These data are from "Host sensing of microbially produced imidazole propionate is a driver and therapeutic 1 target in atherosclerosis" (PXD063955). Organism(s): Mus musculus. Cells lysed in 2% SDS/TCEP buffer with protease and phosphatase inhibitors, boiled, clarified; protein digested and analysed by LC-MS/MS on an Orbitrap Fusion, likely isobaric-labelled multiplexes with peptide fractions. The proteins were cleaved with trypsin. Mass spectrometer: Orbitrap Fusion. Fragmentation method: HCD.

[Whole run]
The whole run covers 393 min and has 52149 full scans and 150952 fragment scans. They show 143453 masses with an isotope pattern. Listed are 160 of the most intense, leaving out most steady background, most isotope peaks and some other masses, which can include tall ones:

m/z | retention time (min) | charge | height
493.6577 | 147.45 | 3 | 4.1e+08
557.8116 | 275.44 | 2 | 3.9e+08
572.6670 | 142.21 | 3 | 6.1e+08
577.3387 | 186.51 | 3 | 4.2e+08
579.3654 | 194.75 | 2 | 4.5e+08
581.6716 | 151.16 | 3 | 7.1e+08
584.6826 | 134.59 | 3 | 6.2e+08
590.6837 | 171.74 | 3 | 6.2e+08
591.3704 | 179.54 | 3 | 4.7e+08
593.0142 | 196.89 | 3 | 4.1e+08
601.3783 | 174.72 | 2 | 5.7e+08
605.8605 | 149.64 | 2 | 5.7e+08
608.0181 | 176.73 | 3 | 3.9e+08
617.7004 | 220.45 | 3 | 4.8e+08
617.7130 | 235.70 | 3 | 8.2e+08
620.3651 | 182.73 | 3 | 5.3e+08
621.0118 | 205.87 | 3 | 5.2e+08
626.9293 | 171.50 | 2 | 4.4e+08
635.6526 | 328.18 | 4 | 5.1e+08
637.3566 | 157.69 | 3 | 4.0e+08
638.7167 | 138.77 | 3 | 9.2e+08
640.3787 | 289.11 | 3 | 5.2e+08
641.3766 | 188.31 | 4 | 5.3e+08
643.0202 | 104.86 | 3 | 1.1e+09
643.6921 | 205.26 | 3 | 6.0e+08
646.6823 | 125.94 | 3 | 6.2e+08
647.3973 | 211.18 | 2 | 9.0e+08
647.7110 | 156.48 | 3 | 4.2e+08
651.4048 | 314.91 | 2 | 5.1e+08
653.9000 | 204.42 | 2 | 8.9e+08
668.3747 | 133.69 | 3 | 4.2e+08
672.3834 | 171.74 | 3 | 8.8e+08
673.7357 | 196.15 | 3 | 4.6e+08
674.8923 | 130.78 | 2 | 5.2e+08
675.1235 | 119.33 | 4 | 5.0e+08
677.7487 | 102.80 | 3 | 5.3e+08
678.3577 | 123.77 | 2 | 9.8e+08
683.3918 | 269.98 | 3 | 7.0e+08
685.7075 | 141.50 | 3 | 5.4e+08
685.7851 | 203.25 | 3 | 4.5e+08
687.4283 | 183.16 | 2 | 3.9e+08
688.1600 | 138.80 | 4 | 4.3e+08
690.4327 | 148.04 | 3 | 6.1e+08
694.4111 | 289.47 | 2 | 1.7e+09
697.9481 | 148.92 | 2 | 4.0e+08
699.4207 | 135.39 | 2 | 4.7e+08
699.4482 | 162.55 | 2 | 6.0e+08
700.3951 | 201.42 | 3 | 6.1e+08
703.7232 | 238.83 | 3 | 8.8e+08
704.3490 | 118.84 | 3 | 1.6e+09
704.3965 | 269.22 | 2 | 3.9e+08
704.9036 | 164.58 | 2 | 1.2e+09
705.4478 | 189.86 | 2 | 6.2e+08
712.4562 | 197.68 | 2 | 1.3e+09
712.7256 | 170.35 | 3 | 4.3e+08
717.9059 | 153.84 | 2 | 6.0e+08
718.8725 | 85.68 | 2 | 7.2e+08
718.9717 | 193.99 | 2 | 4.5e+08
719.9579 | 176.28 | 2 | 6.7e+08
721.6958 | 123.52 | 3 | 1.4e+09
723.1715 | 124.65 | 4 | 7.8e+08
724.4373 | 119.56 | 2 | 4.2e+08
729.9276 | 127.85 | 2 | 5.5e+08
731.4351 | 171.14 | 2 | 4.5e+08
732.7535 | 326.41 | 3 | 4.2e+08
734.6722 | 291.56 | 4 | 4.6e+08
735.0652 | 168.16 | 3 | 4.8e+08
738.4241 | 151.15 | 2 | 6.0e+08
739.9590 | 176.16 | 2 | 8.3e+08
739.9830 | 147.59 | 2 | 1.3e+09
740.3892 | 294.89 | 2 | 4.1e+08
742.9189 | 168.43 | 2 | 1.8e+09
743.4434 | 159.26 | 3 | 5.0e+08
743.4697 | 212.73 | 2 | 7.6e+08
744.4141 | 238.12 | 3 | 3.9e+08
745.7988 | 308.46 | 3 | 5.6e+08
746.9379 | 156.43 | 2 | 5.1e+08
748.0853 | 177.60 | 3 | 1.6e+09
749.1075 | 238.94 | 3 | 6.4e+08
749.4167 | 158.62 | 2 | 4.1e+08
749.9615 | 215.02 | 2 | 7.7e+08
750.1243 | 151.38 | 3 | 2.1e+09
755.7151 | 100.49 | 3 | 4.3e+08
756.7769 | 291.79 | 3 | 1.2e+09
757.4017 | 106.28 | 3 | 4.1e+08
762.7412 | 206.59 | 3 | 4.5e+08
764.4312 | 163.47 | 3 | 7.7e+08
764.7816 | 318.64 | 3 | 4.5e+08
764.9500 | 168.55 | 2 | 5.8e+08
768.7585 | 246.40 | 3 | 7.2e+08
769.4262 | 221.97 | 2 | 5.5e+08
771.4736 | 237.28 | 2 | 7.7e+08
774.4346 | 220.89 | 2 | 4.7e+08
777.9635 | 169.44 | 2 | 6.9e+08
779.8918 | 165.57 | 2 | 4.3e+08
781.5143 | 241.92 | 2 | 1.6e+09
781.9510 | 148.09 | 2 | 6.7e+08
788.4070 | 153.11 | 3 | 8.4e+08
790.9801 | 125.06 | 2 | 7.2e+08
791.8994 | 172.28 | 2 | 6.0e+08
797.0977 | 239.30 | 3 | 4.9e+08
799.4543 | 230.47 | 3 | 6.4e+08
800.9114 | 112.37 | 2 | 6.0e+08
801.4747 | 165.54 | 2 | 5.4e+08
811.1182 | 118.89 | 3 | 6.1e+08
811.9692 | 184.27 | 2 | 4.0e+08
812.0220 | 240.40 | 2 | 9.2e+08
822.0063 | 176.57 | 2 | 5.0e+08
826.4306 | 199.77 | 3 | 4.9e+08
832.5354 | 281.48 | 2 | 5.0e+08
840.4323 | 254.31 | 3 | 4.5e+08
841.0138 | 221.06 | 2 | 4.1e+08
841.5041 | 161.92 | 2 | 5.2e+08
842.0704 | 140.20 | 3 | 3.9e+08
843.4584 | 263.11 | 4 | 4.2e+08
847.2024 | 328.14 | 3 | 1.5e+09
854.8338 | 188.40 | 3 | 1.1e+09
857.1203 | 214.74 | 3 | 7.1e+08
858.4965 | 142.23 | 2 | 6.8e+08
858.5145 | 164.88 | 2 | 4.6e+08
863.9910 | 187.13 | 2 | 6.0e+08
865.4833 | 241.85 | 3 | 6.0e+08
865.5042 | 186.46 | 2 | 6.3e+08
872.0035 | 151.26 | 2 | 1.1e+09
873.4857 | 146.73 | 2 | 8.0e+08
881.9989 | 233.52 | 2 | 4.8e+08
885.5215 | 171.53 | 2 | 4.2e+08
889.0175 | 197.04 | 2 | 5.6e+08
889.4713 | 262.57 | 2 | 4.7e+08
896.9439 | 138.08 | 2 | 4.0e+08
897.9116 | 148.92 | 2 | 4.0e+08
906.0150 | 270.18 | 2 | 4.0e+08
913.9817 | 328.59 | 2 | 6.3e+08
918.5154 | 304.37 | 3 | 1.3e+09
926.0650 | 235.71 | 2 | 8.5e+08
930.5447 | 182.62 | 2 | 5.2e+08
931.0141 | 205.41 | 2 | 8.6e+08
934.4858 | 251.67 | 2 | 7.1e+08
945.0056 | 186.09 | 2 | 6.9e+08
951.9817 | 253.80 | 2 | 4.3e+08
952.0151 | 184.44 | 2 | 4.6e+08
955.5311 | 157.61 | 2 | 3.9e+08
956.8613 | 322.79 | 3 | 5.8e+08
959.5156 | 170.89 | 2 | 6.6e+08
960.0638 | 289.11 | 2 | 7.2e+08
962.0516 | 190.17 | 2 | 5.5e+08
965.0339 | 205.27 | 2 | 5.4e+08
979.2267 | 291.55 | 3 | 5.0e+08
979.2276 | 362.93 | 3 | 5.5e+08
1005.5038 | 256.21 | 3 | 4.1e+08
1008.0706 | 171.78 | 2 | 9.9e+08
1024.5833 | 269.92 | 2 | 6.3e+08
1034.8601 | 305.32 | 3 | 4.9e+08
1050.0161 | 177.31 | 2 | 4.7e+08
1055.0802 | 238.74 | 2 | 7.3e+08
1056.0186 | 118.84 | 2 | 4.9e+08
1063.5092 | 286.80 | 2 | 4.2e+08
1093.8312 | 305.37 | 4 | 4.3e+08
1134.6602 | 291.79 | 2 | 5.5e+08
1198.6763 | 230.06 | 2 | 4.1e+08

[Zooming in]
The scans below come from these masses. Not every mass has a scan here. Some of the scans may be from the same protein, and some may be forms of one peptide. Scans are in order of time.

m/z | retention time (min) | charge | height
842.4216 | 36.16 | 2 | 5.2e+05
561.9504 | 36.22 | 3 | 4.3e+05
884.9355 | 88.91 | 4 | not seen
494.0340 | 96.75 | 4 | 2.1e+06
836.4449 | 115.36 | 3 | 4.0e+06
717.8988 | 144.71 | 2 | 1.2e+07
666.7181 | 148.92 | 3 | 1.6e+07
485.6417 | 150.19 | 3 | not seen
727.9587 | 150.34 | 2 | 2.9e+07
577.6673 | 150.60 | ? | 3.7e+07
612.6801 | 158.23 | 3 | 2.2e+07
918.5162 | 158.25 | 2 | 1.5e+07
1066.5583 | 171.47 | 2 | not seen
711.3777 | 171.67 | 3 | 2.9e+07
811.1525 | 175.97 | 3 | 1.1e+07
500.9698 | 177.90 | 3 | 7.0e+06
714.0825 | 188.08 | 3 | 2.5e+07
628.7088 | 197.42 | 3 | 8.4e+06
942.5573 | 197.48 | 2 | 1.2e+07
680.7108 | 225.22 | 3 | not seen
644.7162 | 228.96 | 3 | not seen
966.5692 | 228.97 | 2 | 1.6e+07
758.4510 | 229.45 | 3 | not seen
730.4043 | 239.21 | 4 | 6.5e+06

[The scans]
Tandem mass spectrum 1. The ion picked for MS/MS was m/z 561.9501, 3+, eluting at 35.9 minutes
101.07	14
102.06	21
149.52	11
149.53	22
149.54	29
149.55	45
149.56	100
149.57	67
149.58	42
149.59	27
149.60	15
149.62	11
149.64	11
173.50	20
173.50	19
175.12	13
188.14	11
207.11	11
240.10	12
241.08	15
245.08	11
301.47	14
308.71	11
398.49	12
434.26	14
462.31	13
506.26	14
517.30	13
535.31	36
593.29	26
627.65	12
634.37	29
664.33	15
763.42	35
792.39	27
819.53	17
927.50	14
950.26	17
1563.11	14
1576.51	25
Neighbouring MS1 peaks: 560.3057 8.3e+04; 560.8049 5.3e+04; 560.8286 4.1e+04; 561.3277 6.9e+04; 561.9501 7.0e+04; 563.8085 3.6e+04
Possible identities:
1. (+304.21)-ETVEEQASTTER, probability 99%
From: Cullin-4B (Cul4b, A2A432)
Matched peaks:
101.07  imm. Q
102.06  imm. E
175.12  y1
434.26  b1
506.26  y4
517.30  b2-H2O
535.31  b2
593.29  y5
634.37  b3
664.33  y6
763.42  b4
792.39  y7

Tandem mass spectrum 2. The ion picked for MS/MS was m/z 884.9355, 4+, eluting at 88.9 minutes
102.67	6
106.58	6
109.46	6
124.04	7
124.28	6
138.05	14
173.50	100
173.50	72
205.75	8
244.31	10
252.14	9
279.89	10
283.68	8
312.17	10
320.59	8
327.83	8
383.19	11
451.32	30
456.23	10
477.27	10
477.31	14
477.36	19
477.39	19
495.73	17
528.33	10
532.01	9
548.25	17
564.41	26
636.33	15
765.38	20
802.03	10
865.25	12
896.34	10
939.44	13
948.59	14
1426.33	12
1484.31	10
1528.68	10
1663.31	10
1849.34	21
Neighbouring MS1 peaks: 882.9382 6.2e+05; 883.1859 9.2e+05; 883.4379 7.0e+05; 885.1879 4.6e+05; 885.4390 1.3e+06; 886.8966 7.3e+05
Possible identities:
1. (+304.21)-MAEESSSSSSSSSPTAATSQQQQQQQLK(+304.21), probability 60%
2. something unlisted, probability 40%
From: Cullin-4B (Cul4b, A2A432), if the peptide is right
Matched peaks:
451.32  y1
564.41  y2
636.33  b3
765.38  b4
939.44  b6
948.59  y5

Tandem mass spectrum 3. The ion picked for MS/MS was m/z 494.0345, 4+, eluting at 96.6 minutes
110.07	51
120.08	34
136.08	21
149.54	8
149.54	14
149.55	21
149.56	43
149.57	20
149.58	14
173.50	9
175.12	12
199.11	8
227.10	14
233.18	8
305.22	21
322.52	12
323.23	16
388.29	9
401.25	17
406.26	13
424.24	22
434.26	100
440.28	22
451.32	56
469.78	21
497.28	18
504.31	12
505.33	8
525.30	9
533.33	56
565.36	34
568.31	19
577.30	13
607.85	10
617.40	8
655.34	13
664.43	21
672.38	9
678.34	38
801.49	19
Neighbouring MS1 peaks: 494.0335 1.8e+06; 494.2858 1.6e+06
Possible identities:
1. (+304.21)-EVPEYLHHVNK(+304.21), probability 99%
From: Cullin-4B (Cul4b, A2A432)
Matched peaks:
110.07  imm. H
136.08  imm. Y
199.11  internal PE-CO
227.10  internal PE
305.22  tag ion
401.25  y4++
406.26  a1
434.26  b1
451.32  y1
469.78  y5++
505.33  a2
533.33  b2
565.36  y2
607.85  y7++
664.43  y3
672.38  y8++
801.49  y4

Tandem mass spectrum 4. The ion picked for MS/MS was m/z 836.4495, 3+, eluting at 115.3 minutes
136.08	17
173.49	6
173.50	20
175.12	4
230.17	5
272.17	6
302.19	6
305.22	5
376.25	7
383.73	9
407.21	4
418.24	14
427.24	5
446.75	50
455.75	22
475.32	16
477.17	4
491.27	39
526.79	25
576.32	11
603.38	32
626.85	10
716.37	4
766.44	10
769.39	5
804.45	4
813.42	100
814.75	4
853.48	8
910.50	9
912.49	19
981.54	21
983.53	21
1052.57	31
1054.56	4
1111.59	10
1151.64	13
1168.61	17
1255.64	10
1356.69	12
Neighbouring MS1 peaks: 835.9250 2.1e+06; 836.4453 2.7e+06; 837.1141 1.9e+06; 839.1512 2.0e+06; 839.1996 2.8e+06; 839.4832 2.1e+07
Possible identities:
1. (+304.21)-AVQYSGAAVTSGGAAVPSGGAATPR, probability 90%
From: Armadillo repeat-containing X-linked protein 2 (Armcx2, Q6A058)
Matched peaks:
136.08  imm. Y
175.12  y1
272.17  y2
305.22  tag ion
376.25  b1
407.21  y9++
475.32  b2
603.38  b3
716.37  y8
766.44  b4
813.42  y9
853.48  b5
910.50  b6
912.49  y10
981.54  b7
983.53  y11
1052.57  b8
1054.56  y12
1111.59  y13
1151.64  b9
1168.61  y14
1255.64  y15
1356.69  y16

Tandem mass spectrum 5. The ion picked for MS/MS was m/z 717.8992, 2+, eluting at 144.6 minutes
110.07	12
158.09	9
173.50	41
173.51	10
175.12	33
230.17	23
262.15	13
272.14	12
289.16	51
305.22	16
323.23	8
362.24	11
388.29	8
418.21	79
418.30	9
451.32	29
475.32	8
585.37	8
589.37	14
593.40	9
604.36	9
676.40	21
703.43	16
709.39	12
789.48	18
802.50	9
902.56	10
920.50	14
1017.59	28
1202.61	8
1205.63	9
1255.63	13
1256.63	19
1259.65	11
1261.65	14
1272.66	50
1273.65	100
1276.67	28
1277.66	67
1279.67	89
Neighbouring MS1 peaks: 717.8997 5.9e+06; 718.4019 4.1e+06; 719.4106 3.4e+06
Possible identities:
1. (+304.21)-GLNSLLDENR, probability 99%
From: Cullin-4B (Cul4b, A2A432)
Matched peaks:
158.09  y1-NH3
175.12  y1
272.14  y2-NH3
289.16  y2
305.22  tag ion
362.24  b1
418.21  y3
475.32  b2
589.37  b3
676.40  b4
709.39  precursor-NH3++
789.48  b5
902.56  b6
1017.59  b7

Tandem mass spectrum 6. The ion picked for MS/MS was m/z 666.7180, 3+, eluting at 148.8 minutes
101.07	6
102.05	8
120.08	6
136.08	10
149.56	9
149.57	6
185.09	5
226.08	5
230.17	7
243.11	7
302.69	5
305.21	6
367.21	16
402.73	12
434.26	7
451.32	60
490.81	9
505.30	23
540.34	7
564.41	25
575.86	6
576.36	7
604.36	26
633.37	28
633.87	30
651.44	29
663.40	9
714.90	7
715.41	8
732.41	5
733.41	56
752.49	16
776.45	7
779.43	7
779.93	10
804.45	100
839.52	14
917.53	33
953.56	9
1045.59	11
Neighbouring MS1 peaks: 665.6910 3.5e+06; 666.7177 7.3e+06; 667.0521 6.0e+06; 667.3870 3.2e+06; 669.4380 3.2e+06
Possible identities:
1. (+304.21)-EAVEAIQNSTSIK(+304.21), probability 99%
From: Cullin-4B (Cul4b, A2A432)
Matched peaks:
101.07  imm. Q
102.05  imm. E
243.11  internal QN
305.21  tag ion
434.26  b1
451.32  y1
505.30  b2
564.41  y2
604.36  b3
633.37  y9++
633.87  y9++ 13C
651.44  y3
733.41  b4
752.49  y4
776.45  a5
804.45  b5
839.52  y5
917.53  b6
953.56  y6
1045.59  b7

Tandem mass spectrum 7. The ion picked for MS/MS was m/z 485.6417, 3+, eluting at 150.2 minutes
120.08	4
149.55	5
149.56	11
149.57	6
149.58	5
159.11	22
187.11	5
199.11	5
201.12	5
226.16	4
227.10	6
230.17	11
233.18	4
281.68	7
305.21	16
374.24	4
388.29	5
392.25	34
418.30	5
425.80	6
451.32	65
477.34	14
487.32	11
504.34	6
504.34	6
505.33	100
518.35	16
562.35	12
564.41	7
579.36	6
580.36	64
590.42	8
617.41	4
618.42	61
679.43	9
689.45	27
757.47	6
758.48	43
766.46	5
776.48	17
Possible identities:
1. (+304.21)-SLIASVEK(+304.21), probability 99%
From: Cullin-4B (Cul4b, A2A432)
Matched peaks:
159.11  internal SV-CO
187.11  internal SV
226.16  y1++
281.68  y2-H2O++
305.21  tag ion
392.25  b1
451.32  y1
477.34  a2
487.32  b2-H2O
505.33  b2
562.35  y2-H2O
580.36  y2
590.42  a3
618.42  b3
679.43  y3
689.45  b4
758.48  b5-H2O
766.46  y4
776.48  b5

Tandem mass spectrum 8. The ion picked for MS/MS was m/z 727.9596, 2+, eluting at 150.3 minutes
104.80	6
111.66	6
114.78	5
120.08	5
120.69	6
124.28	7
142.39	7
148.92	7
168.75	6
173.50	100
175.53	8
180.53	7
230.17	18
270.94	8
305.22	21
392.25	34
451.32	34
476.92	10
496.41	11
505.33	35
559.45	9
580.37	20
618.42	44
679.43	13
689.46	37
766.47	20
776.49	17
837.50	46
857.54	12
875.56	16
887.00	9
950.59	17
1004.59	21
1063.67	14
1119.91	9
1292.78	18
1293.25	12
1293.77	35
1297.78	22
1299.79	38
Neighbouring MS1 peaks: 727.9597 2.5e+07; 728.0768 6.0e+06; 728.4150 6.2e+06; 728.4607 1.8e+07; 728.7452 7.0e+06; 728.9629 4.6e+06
The same neutral mass as scan 7, at another charge and at about the same time. The peaks in common include scan 7's b2, b3, b4, b5, y1, y2, y3 and y4.
Possible identities:
1. (+304.21)-SLIASVEK(+304.21), probability 99%
From: Cullin-4B (Cul4b, A2A432)
Matched peaks:
305.22  tag ion
392.25  b1
451.32  y1
505.33  b2
580.37  y2
618.42  b3
679.43  y3
689.46  b4
766.47  y4
776.49  b5
837.50  y5
857.54  b6-H2O
875.56  b6
950.59  y6
1004.59  b7
1063.67  y7

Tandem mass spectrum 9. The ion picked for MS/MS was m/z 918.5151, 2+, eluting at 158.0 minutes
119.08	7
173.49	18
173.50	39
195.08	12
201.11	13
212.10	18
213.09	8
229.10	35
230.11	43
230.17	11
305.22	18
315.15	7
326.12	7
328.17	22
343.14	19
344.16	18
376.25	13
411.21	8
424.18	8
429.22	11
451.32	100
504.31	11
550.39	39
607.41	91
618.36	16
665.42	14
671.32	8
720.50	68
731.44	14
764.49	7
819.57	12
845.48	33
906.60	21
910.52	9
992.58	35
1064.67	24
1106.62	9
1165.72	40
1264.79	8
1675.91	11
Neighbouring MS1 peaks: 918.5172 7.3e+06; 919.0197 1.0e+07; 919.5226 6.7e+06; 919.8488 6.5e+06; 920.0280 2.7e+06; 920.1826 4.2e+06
Possible identities:
1. TQNPMVTGTSVLGVK(+304.21), probability 99%
From: Proteasome subunit beta type-4 (Psmb4, P99026)
Matched peaks:
201.11  internal PM-CO
212.10  b2-H2O
213.09  b2-NH3
229.10  internal PM
230.11  b2
305.22  tag ion
328.17  internal PMV
343.14  internal NPM
344.16  b3
424.18  b4-NH3
429.22  internal PMVT
451.32  y1
550.39  y2
607.41  y3
671.32  b6
720.50  y4
819.57  y5
906.60  y6
1064.67  y8
1165.72  y9
1264.79  y10

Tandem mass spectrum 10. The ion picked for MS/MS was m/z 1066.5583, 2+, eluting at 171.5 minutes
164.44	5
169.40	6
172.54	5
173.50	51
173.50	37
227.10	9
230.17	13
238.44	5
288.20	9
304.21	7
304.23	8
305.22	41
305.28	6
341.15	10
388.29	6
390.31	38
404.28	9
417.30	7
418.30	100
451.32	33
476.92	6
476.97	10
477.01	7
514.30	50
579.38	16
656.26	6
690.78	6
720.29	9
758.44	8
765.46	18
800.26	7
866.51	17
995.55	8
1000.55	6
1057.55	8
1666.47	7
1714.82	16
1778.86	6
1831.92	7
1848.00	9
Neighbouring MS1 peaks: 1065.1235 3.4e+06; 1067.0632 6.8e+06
Possible identities:
1. (+304.21)-LPENYTDETWQK(+304.21), probability 99%
From: Cullin-4B (Cul4b, A2A432)
Matched peaks:
227.10  internal PE
305.22  tag ion
341.15  internal PEN
390.31  a1
418.30  b1
451.32  y1
579.38  y2
720.29  internal PENYTD
758.44  b4
765.46  y3
866.51  y4
995.55  y5
1714.82  y11

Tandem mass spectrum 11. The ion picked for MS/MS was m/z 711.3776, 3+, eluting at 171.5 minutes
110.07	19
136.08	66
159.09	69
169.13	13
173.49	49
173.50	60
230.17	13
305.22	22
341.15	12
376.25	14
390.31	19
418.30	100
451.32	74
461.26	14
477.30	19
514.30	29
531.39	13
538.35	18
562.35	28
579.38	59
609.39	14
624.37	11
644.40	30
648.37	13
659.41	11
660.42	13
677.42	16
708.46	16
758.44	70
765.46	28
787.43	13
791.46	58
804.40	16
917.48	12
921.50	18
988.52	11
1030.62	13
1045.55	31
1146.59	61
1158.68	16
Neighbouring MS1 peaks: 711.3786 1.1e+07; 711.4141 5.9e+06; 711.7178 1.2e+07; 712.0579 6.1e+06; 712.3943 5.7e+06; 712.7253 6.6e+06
Same neutral mass as scan 10, in a different charge state and at about the same time. The peaks in common include scan 10's b1, b4, y1, y2 and y3.
Possible identities:
1. (+304.21)-LPENYTDETWQK(+304.21), probability 99%
From: Cullin-4B (Cul4b, A2A432)
Matched peaks:
136.08  imm. Y
159.09  imm. W
305.22  tag ion
341.15  internal PEN
390.31  a1
418.30  b1
451.32  y1
562.35  y2-NH3
579.38  y2
644.40  b3
758.44  b4
765.46  y3
921.50  b5
Another precursor seems to contribute: (+304.21)-LLEEQLQHEVASK(+304.21), charge 3, m/z 711.41; its peaks: b2 531.39, y2 538.35, y3 609.39, y4 708.46, b6 1030.62, b7 1158.68

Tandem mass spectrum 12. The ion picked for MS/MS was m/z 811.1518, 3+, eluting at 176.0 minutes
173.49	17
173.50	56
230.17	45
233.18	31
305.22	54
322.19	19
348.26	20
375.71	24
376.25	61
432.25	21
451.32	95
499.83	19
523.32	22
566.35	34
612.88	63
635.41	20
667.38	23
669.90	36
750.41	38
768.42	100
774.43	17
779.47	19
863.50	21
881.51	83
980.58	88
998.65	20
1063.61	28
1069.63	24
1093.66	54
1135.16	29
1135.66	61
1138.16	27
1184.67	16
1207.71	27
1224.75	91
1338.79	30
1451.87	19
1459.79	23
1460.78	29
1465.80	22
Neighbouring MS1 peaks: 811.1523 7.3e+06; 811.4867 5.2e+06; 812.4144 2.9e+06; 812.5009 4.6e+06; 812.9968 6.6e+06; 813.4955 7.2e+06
Possible identities:
1. (+304.21)-AFGSTIVINPEK(+304.21)DK(+304.21), probability 99%
From: Cullin-4B (Cul4b, A2A432)
Matched peaks:
305.22  tag ion
348.26  a1
376.25  b1
451.32  y1
499.83  y3++
523.32  b2
566.35  y2
612.88  y5++
667.38  b4
669.90  y6++
750.41  b5-H2O
768.42  b5
774.43  internal PEK(+304.21)D
863.50  b6-H2O
881.51  b6
980.58  b7
998.65  y3
1093.66  b8
1207.71  b9
1224.75  y5
1338.79  y6
1451.87  y7

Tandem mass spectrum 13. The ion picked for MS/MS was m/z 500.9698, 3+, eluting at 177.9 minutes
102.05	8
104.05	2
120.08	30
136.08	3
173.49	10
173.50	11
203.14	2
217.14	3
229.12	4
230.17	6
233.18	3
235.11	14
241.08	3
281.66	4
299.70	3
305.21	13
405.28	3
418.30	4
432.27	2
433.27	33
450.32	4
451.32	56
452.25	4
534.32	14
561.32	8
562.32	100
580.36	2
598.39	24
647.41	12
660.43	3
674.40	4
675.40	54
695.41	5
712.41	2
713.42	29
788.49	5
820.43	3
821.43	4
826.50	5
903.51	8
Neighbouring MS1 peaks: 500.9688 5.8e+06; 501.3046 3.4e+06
Possible identities:
1. (+304.21)-QELLDFK(+304.21), probability 65%
2. (+304.21)-QELIDFK(+304.21), probability 35%
Leucine and isoleucine cannot be told apart here.
From: Cullin-4B (Cul4b, A2A432) (or a close relative)
Matched peaks for the leading candidate:
102.05  imm. E
120.08  imm. F
229.12  internal LD
299.70  y2++
305.21  tag ion
405.28  a1
433.27  b1
451.32  y1
534.32  a2
562.32  b2
598.39  y2
647.41  a3
675.40  b3
695.41  y3-H2O
713.42  y3
788.49  b4
826.50  y4
903.51  b5

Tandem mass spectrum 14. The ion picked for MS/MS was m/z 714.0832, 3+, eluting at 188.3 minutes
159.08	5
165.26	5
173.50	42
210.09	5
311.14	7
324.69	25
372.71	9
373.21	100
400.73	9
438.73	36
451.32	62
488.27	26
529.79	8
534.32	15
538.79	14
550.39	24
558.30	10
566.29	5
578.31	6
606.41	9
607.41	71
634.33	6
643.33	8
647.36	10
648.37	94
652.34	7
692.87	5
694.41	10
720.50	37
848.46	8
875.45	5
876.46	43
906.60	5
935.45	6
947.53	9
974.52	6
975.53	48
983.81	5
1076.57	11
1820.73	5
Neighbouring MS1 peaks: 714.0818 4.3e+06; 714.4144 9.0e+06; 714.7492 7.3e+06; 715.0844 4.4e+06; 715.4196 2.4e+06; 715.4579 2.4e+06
Compared with scan 9, this peptide measures about 304.21 Da heavier. Shared peaks include that scan's y1, y2, y3, y4 and y6. Shifted by that mass: scan 9's b2 to 534.32, b3 to 648.37, b6 to 975.53.
Possible identities:
1. (+304.21)-TQNPMVTGTSVLGVK(+304.21), probability 99%
From: Proteasome subunit beta type-4 (Psmb4, P99026)
Matched peaks:
159.08  internal TG
451.32  y1
534.32  b2
550.39  y2
607.41  y3
648.37  b3
720.50  y4
876.46  b5
906.60  y6
947.53  a6
975.53  b6
1076.57  b7

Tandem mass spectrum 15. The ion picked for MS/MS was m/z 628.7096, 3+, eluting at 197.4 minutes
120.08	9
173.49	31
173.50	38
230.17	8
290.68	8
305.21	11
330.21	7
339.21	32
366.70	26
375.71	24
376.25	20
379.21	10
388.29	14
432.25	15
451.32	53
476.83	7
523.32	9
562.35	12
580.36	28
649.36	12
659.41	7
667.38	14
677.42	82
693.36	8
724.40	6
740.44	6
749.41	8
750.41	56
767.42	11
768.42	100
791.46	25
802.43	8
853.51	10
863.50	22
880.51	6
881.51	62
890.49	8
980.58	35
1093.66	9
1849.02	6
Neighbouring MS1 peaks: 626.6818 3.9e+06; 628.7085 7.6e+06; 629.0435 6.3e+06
Against scan 12, this peptide measures about 547.33 Da lighter. Recurring here: that scan's b1, b2, b4, b5, b6, b7, b8 and y1. Shifted by that mass, divided by the ion's charge: that scan's y5 to 677.42 (y3 here), y5++ to 339.21 (y3++ here), y6 to 791.46 (y4 here).
Possible identities:
1. (+304.21)-AFGSTIVINPEK(+304.21), probability 99%
From: Cullin-4B (Cul4b, A2A432)
Matched peaks:
120.08  imm. F
305.21  tag ion
330.21  y3-H2O++
339.21  y3++
376.25  b1
451.32  y1
523.32  b2
562.35  y2-H2O
580.36  y2
649.36  b4-H2O
659.41  y3-H2O
667.38  b4
677.42  y3
750.41  b5-H2O
768.42  b5
791.46  y4
853.51  a6
863.50  b6-H2O
881.51  b6
980.58  b7
1093.66  b8

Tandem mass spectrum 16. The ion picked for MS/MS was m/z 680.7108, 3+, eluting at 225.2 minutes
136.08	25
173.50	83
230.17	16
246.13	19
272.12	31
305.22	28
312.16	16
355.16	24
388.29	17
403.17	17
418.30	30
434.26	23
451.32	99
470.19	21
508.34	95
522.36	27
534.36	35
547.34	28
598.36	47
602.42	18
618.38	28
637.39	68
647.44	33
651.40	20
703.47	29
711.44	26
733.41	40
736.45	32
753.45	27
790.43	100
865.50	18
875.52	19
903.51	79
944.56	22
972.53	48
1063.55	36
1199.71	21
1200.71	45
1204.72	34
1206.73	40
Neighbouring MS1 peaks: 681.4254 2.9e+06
Possible identities:
1. (+304.21)-LEGREFEYLM(+15.99)K(+304.21) via the M+1 peak, probability 98%
From: Forkhead box protein K2 (Foxk2, Q3UCQ1)
Matched peaks:
136.08  imm. Y
305.22  tag ion
418.30  b1
451.32  y1
534.36  y2-CH4SO
547.34  b2
598.36  y2
647.44  y3-CH4SO
711.44  y3

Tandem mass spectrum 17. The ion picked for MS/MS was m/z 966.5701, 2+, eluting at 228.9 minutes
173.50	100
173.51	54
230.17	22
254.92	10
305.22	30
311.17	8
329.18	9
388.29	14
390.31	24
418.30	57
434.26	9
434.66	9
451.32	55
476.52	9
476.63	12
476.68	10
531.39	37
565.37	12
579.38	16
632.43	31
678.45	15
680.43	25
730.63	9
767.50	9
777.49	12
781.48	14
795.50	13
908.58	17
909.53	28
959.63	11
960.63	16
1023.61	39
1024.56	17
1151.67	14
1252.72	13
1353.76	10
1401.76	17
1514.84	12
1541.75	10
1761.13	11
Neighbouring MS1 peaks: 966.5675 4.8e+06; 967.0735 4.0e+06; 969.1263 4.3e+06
Possible identities:
1. (+304.21)-LITYLDQTTQK(+304.21), probability 99%
From: Cullin-4B (Cul4b, A2A432)
Matched peaks:
305.22  tag ion
390.31  a1
418.30  b1
451.32  y1
531.39  b2
579.38  y2
632.43  b3
680.43  y3
767.50  a4
777.49  b4-H2O
781.48  y4
795.50  b4
908.58  b5
909.53  y5
1023.61  b6
1024.56  y6
1151.67  b7
1252.72  b8
1353.76  b9
1401.76  y9
1514.84  y10

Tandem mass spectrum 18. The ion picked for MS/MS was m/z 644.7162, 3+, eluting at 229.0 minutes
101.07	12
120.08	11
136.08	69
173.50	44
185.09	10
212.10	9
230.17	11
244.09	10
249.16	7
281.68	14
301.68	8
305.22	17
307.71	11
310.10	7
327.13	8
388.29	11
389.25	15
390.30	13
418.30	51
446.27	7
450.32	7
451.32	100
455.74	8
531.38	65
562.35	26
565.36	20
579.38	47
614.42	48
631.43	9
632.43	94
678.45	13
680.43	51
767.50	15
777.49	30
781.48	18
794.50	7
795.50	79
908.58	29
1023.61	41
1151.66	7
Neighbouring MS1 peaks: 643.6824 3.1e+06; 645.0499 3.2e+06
The same neutral mass as scan 17, at another charge and at about the same time. The peaks in common include that scan's b4, b5, b6, b7, y1, y2, y3 and y4.
Possible identities:
1. (+304.21)-LITYLDQTTQK(+304.21), probability 99%
From: Cullin-4B (Cul4b, A2A432)
Matched peaks:
101.07  imm. Q
136.08  imm. Y
244.09  internal DQ
281.68  y2-NH3++
305.22  tag ion
390.30  a1
418.30  b1
446.27  y5-H2O++
451.32  y1
531.38  b2
562.35  y2-NH3
579.38  y2
614.42  b3-H2O
632.43  b3
680.43  y3
767.50  a4
777.49  b4-H2O
781.48  y4
795.50  b4
908.58  b5
1023.61  b6
1151.66  b7

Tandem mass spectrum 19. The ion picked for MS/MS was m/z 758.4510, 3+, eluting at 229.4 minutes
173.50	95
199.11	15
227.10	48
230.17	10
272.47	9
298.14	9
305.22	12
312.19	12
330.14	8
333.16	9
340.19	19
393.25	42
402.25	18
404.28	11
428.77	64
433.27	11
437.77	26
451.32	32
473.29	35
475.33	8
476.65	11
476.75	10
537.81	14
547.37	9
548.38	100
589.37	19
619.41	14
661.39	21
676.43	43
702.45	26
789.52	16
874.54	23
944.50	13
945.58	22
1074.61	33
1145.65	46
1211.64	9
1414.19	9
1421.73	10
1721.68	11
Possible identities:
1. (+304.21)-VAGGLTAAEAPEIIGAPK(+304.21), probability 99%
From: Armadillo repeat-containing X-linked protein 2 (Armcx2, Q6A058)
Matched peaks:
199.11  internal PE-CO
227.10  internal PE
298.14  internal EAP
305.22  tag ion
340.19  internal PEI
404.28  b1
451.32  y1
475.33  b2
548.38  y2
589.37  b4
619.41  y3
676.43  y4
702.45  b5
789.52  y5
874.54  b7
945.58  b8
1074.61  b9
1145.65  b10

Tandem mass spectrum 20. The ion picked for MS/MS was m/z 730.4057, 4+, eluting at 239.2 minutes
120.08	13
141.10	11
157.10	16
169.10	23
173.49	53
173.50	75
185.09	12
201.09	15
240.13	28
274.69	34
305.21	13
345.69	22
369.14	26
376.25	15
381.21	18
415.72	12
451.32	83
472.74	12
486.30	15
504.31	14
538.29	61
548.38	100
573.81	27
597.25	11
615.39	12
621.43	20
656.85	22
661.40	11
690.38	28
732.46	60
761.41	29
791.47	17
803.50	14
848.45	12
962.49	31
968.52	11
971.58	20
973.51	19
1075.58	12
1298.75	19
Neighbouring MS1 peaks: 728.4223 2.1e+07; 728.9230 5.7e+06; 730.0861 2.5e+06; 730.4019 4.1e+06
Possible identities:
1. (+304.21)-AQGEASNLATTVAEEVAPAAPSPK(+304.21) via the M+1 peak, probability 99%
From: Armadillo repeat-containing X-linked protein 2 (Armcx2, Q6A058)
Matched peaks:
141.10  internal AP-CO
157.10  internal PS-CO
169.10  internal AP
185.09  internal PS
201.09  internal EA
240.13  internal APA
274.69  y2++
305.21  tag ion
376.25  b1
451.32  y1
486.30  y7++
504.31  b2
548.38  y2
690.38  b4
732.46  y4
761.41  b5
803.50  y5
848.45  b6
962.49  b7
971.58  y7
1075.58  b8

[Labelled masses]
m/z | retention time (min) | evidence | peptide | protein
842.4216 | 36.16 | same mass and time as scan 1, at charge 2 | (+304.21)-ETVEEQASTTER | Cul4b
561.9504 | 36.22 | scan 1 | (+304.21)-ETVEEQASTTER | Cul4b
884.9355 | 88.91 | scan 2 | (+304.21)-MAEESSSSSSSSSPTAATSQQQQQQQLK(+304.21) (uncertain) | Cul4b, if the peptide is right
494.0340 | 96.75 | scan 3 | (+304.21)-EVPEYLHHVNK(+304.21) | Cul4b
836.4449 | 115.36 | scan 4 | (+304.21)-AVQYSGAAVTSGGAAVPSGGAATPR | Armcx2
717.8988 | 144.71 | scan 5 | (+304.21)-GLNSLLDENR | Cul4b
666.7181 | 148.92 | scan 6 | (+304.21)-EAVEAIQNSTSIK(+304.21) | Cul4b
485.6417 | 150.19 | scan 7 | (+304.21)-SLIASVEK(+304.21) | Cul4b
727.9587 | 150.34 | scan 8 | (+304.21)-SLIASVEK(+304.21) | Cul4b
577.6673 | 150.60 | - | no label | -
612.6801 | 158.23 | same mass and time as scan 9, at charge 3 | TQNPMVTGTSVLGVK(+304.21) | Psmb4
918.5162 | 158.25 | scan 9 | TQNPMVTGTSVLGVK(+304.21) | Psmb4
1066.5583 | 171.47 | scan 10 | (+304.21)-LPENYTDETWQK(+304.21) | Cul4b
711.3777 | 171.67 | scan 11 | (+304.21)-LPENYTDETWQK(+304.21) | Cul4b
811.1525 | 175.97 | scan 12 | (+304.21)-AFGSTIVINPEK(+304.21)DK(+304.21) | Cul4b
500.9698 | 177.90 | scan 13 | (+304.21)-QELLDFK(+304.21) (I or L uncertain) | Cul4b (or a close relative)
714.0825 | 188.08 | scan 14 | (+304.21)-TQNPMVTGTSVLGVK(+304.21) | Psmb4
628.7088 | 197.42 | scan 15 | (+304.21)-AFGSTIVINPEK(+304.21) | Cul4b
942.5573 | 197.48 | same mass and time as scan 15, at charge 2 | (+304.21)-AFGSTIVINPEK(+304.21) | Cul4b
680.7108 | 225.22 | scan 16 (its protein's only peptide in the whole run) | (+304.21)-LEGREFEYLM(+15.99)K(+304.21) via the M+1 peak | Foxk2 (rests on one peptide)
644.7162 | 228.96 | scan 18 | (+304.21)-LITYLDQTTQK(+304.21) | Cul4b
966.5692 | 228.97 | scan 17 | (+304.21)-LITYLDQTTQK(+304.21) | Cul4b
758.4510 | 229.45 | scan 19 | (+304.21)-VAGGLTAAEAPEIIGAPK(+304.21) | Armcx2
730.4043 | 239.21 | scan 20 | (+304.21)-AQGEASNLATTVAEEVAPAAPSPK(+304.21) via the M+1 peak | Armcx2

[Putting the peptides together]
- Scans 1, 3, 5, 6, 7, 8, 10, 11, 12, 13, 15, 17 and 18: 10 peptides of Cullin-4B (Cul4b, A2A432). These scans cover residues 265-276, 279-291, 466-476, 485-503, 517-526, 557-570, 574-580 and 887-898 of its 970 residues. 1 of the peptides could also come from a close relative. Scan 2 may belong here too.
- Scans 4, 19 and 20: 3 peptides of Armadillo repeat-containing X-linked protein 2 (Armcx2, Q6A058). These scans cover residues 83-106, 145-162 and 319-343 of its 784 residues.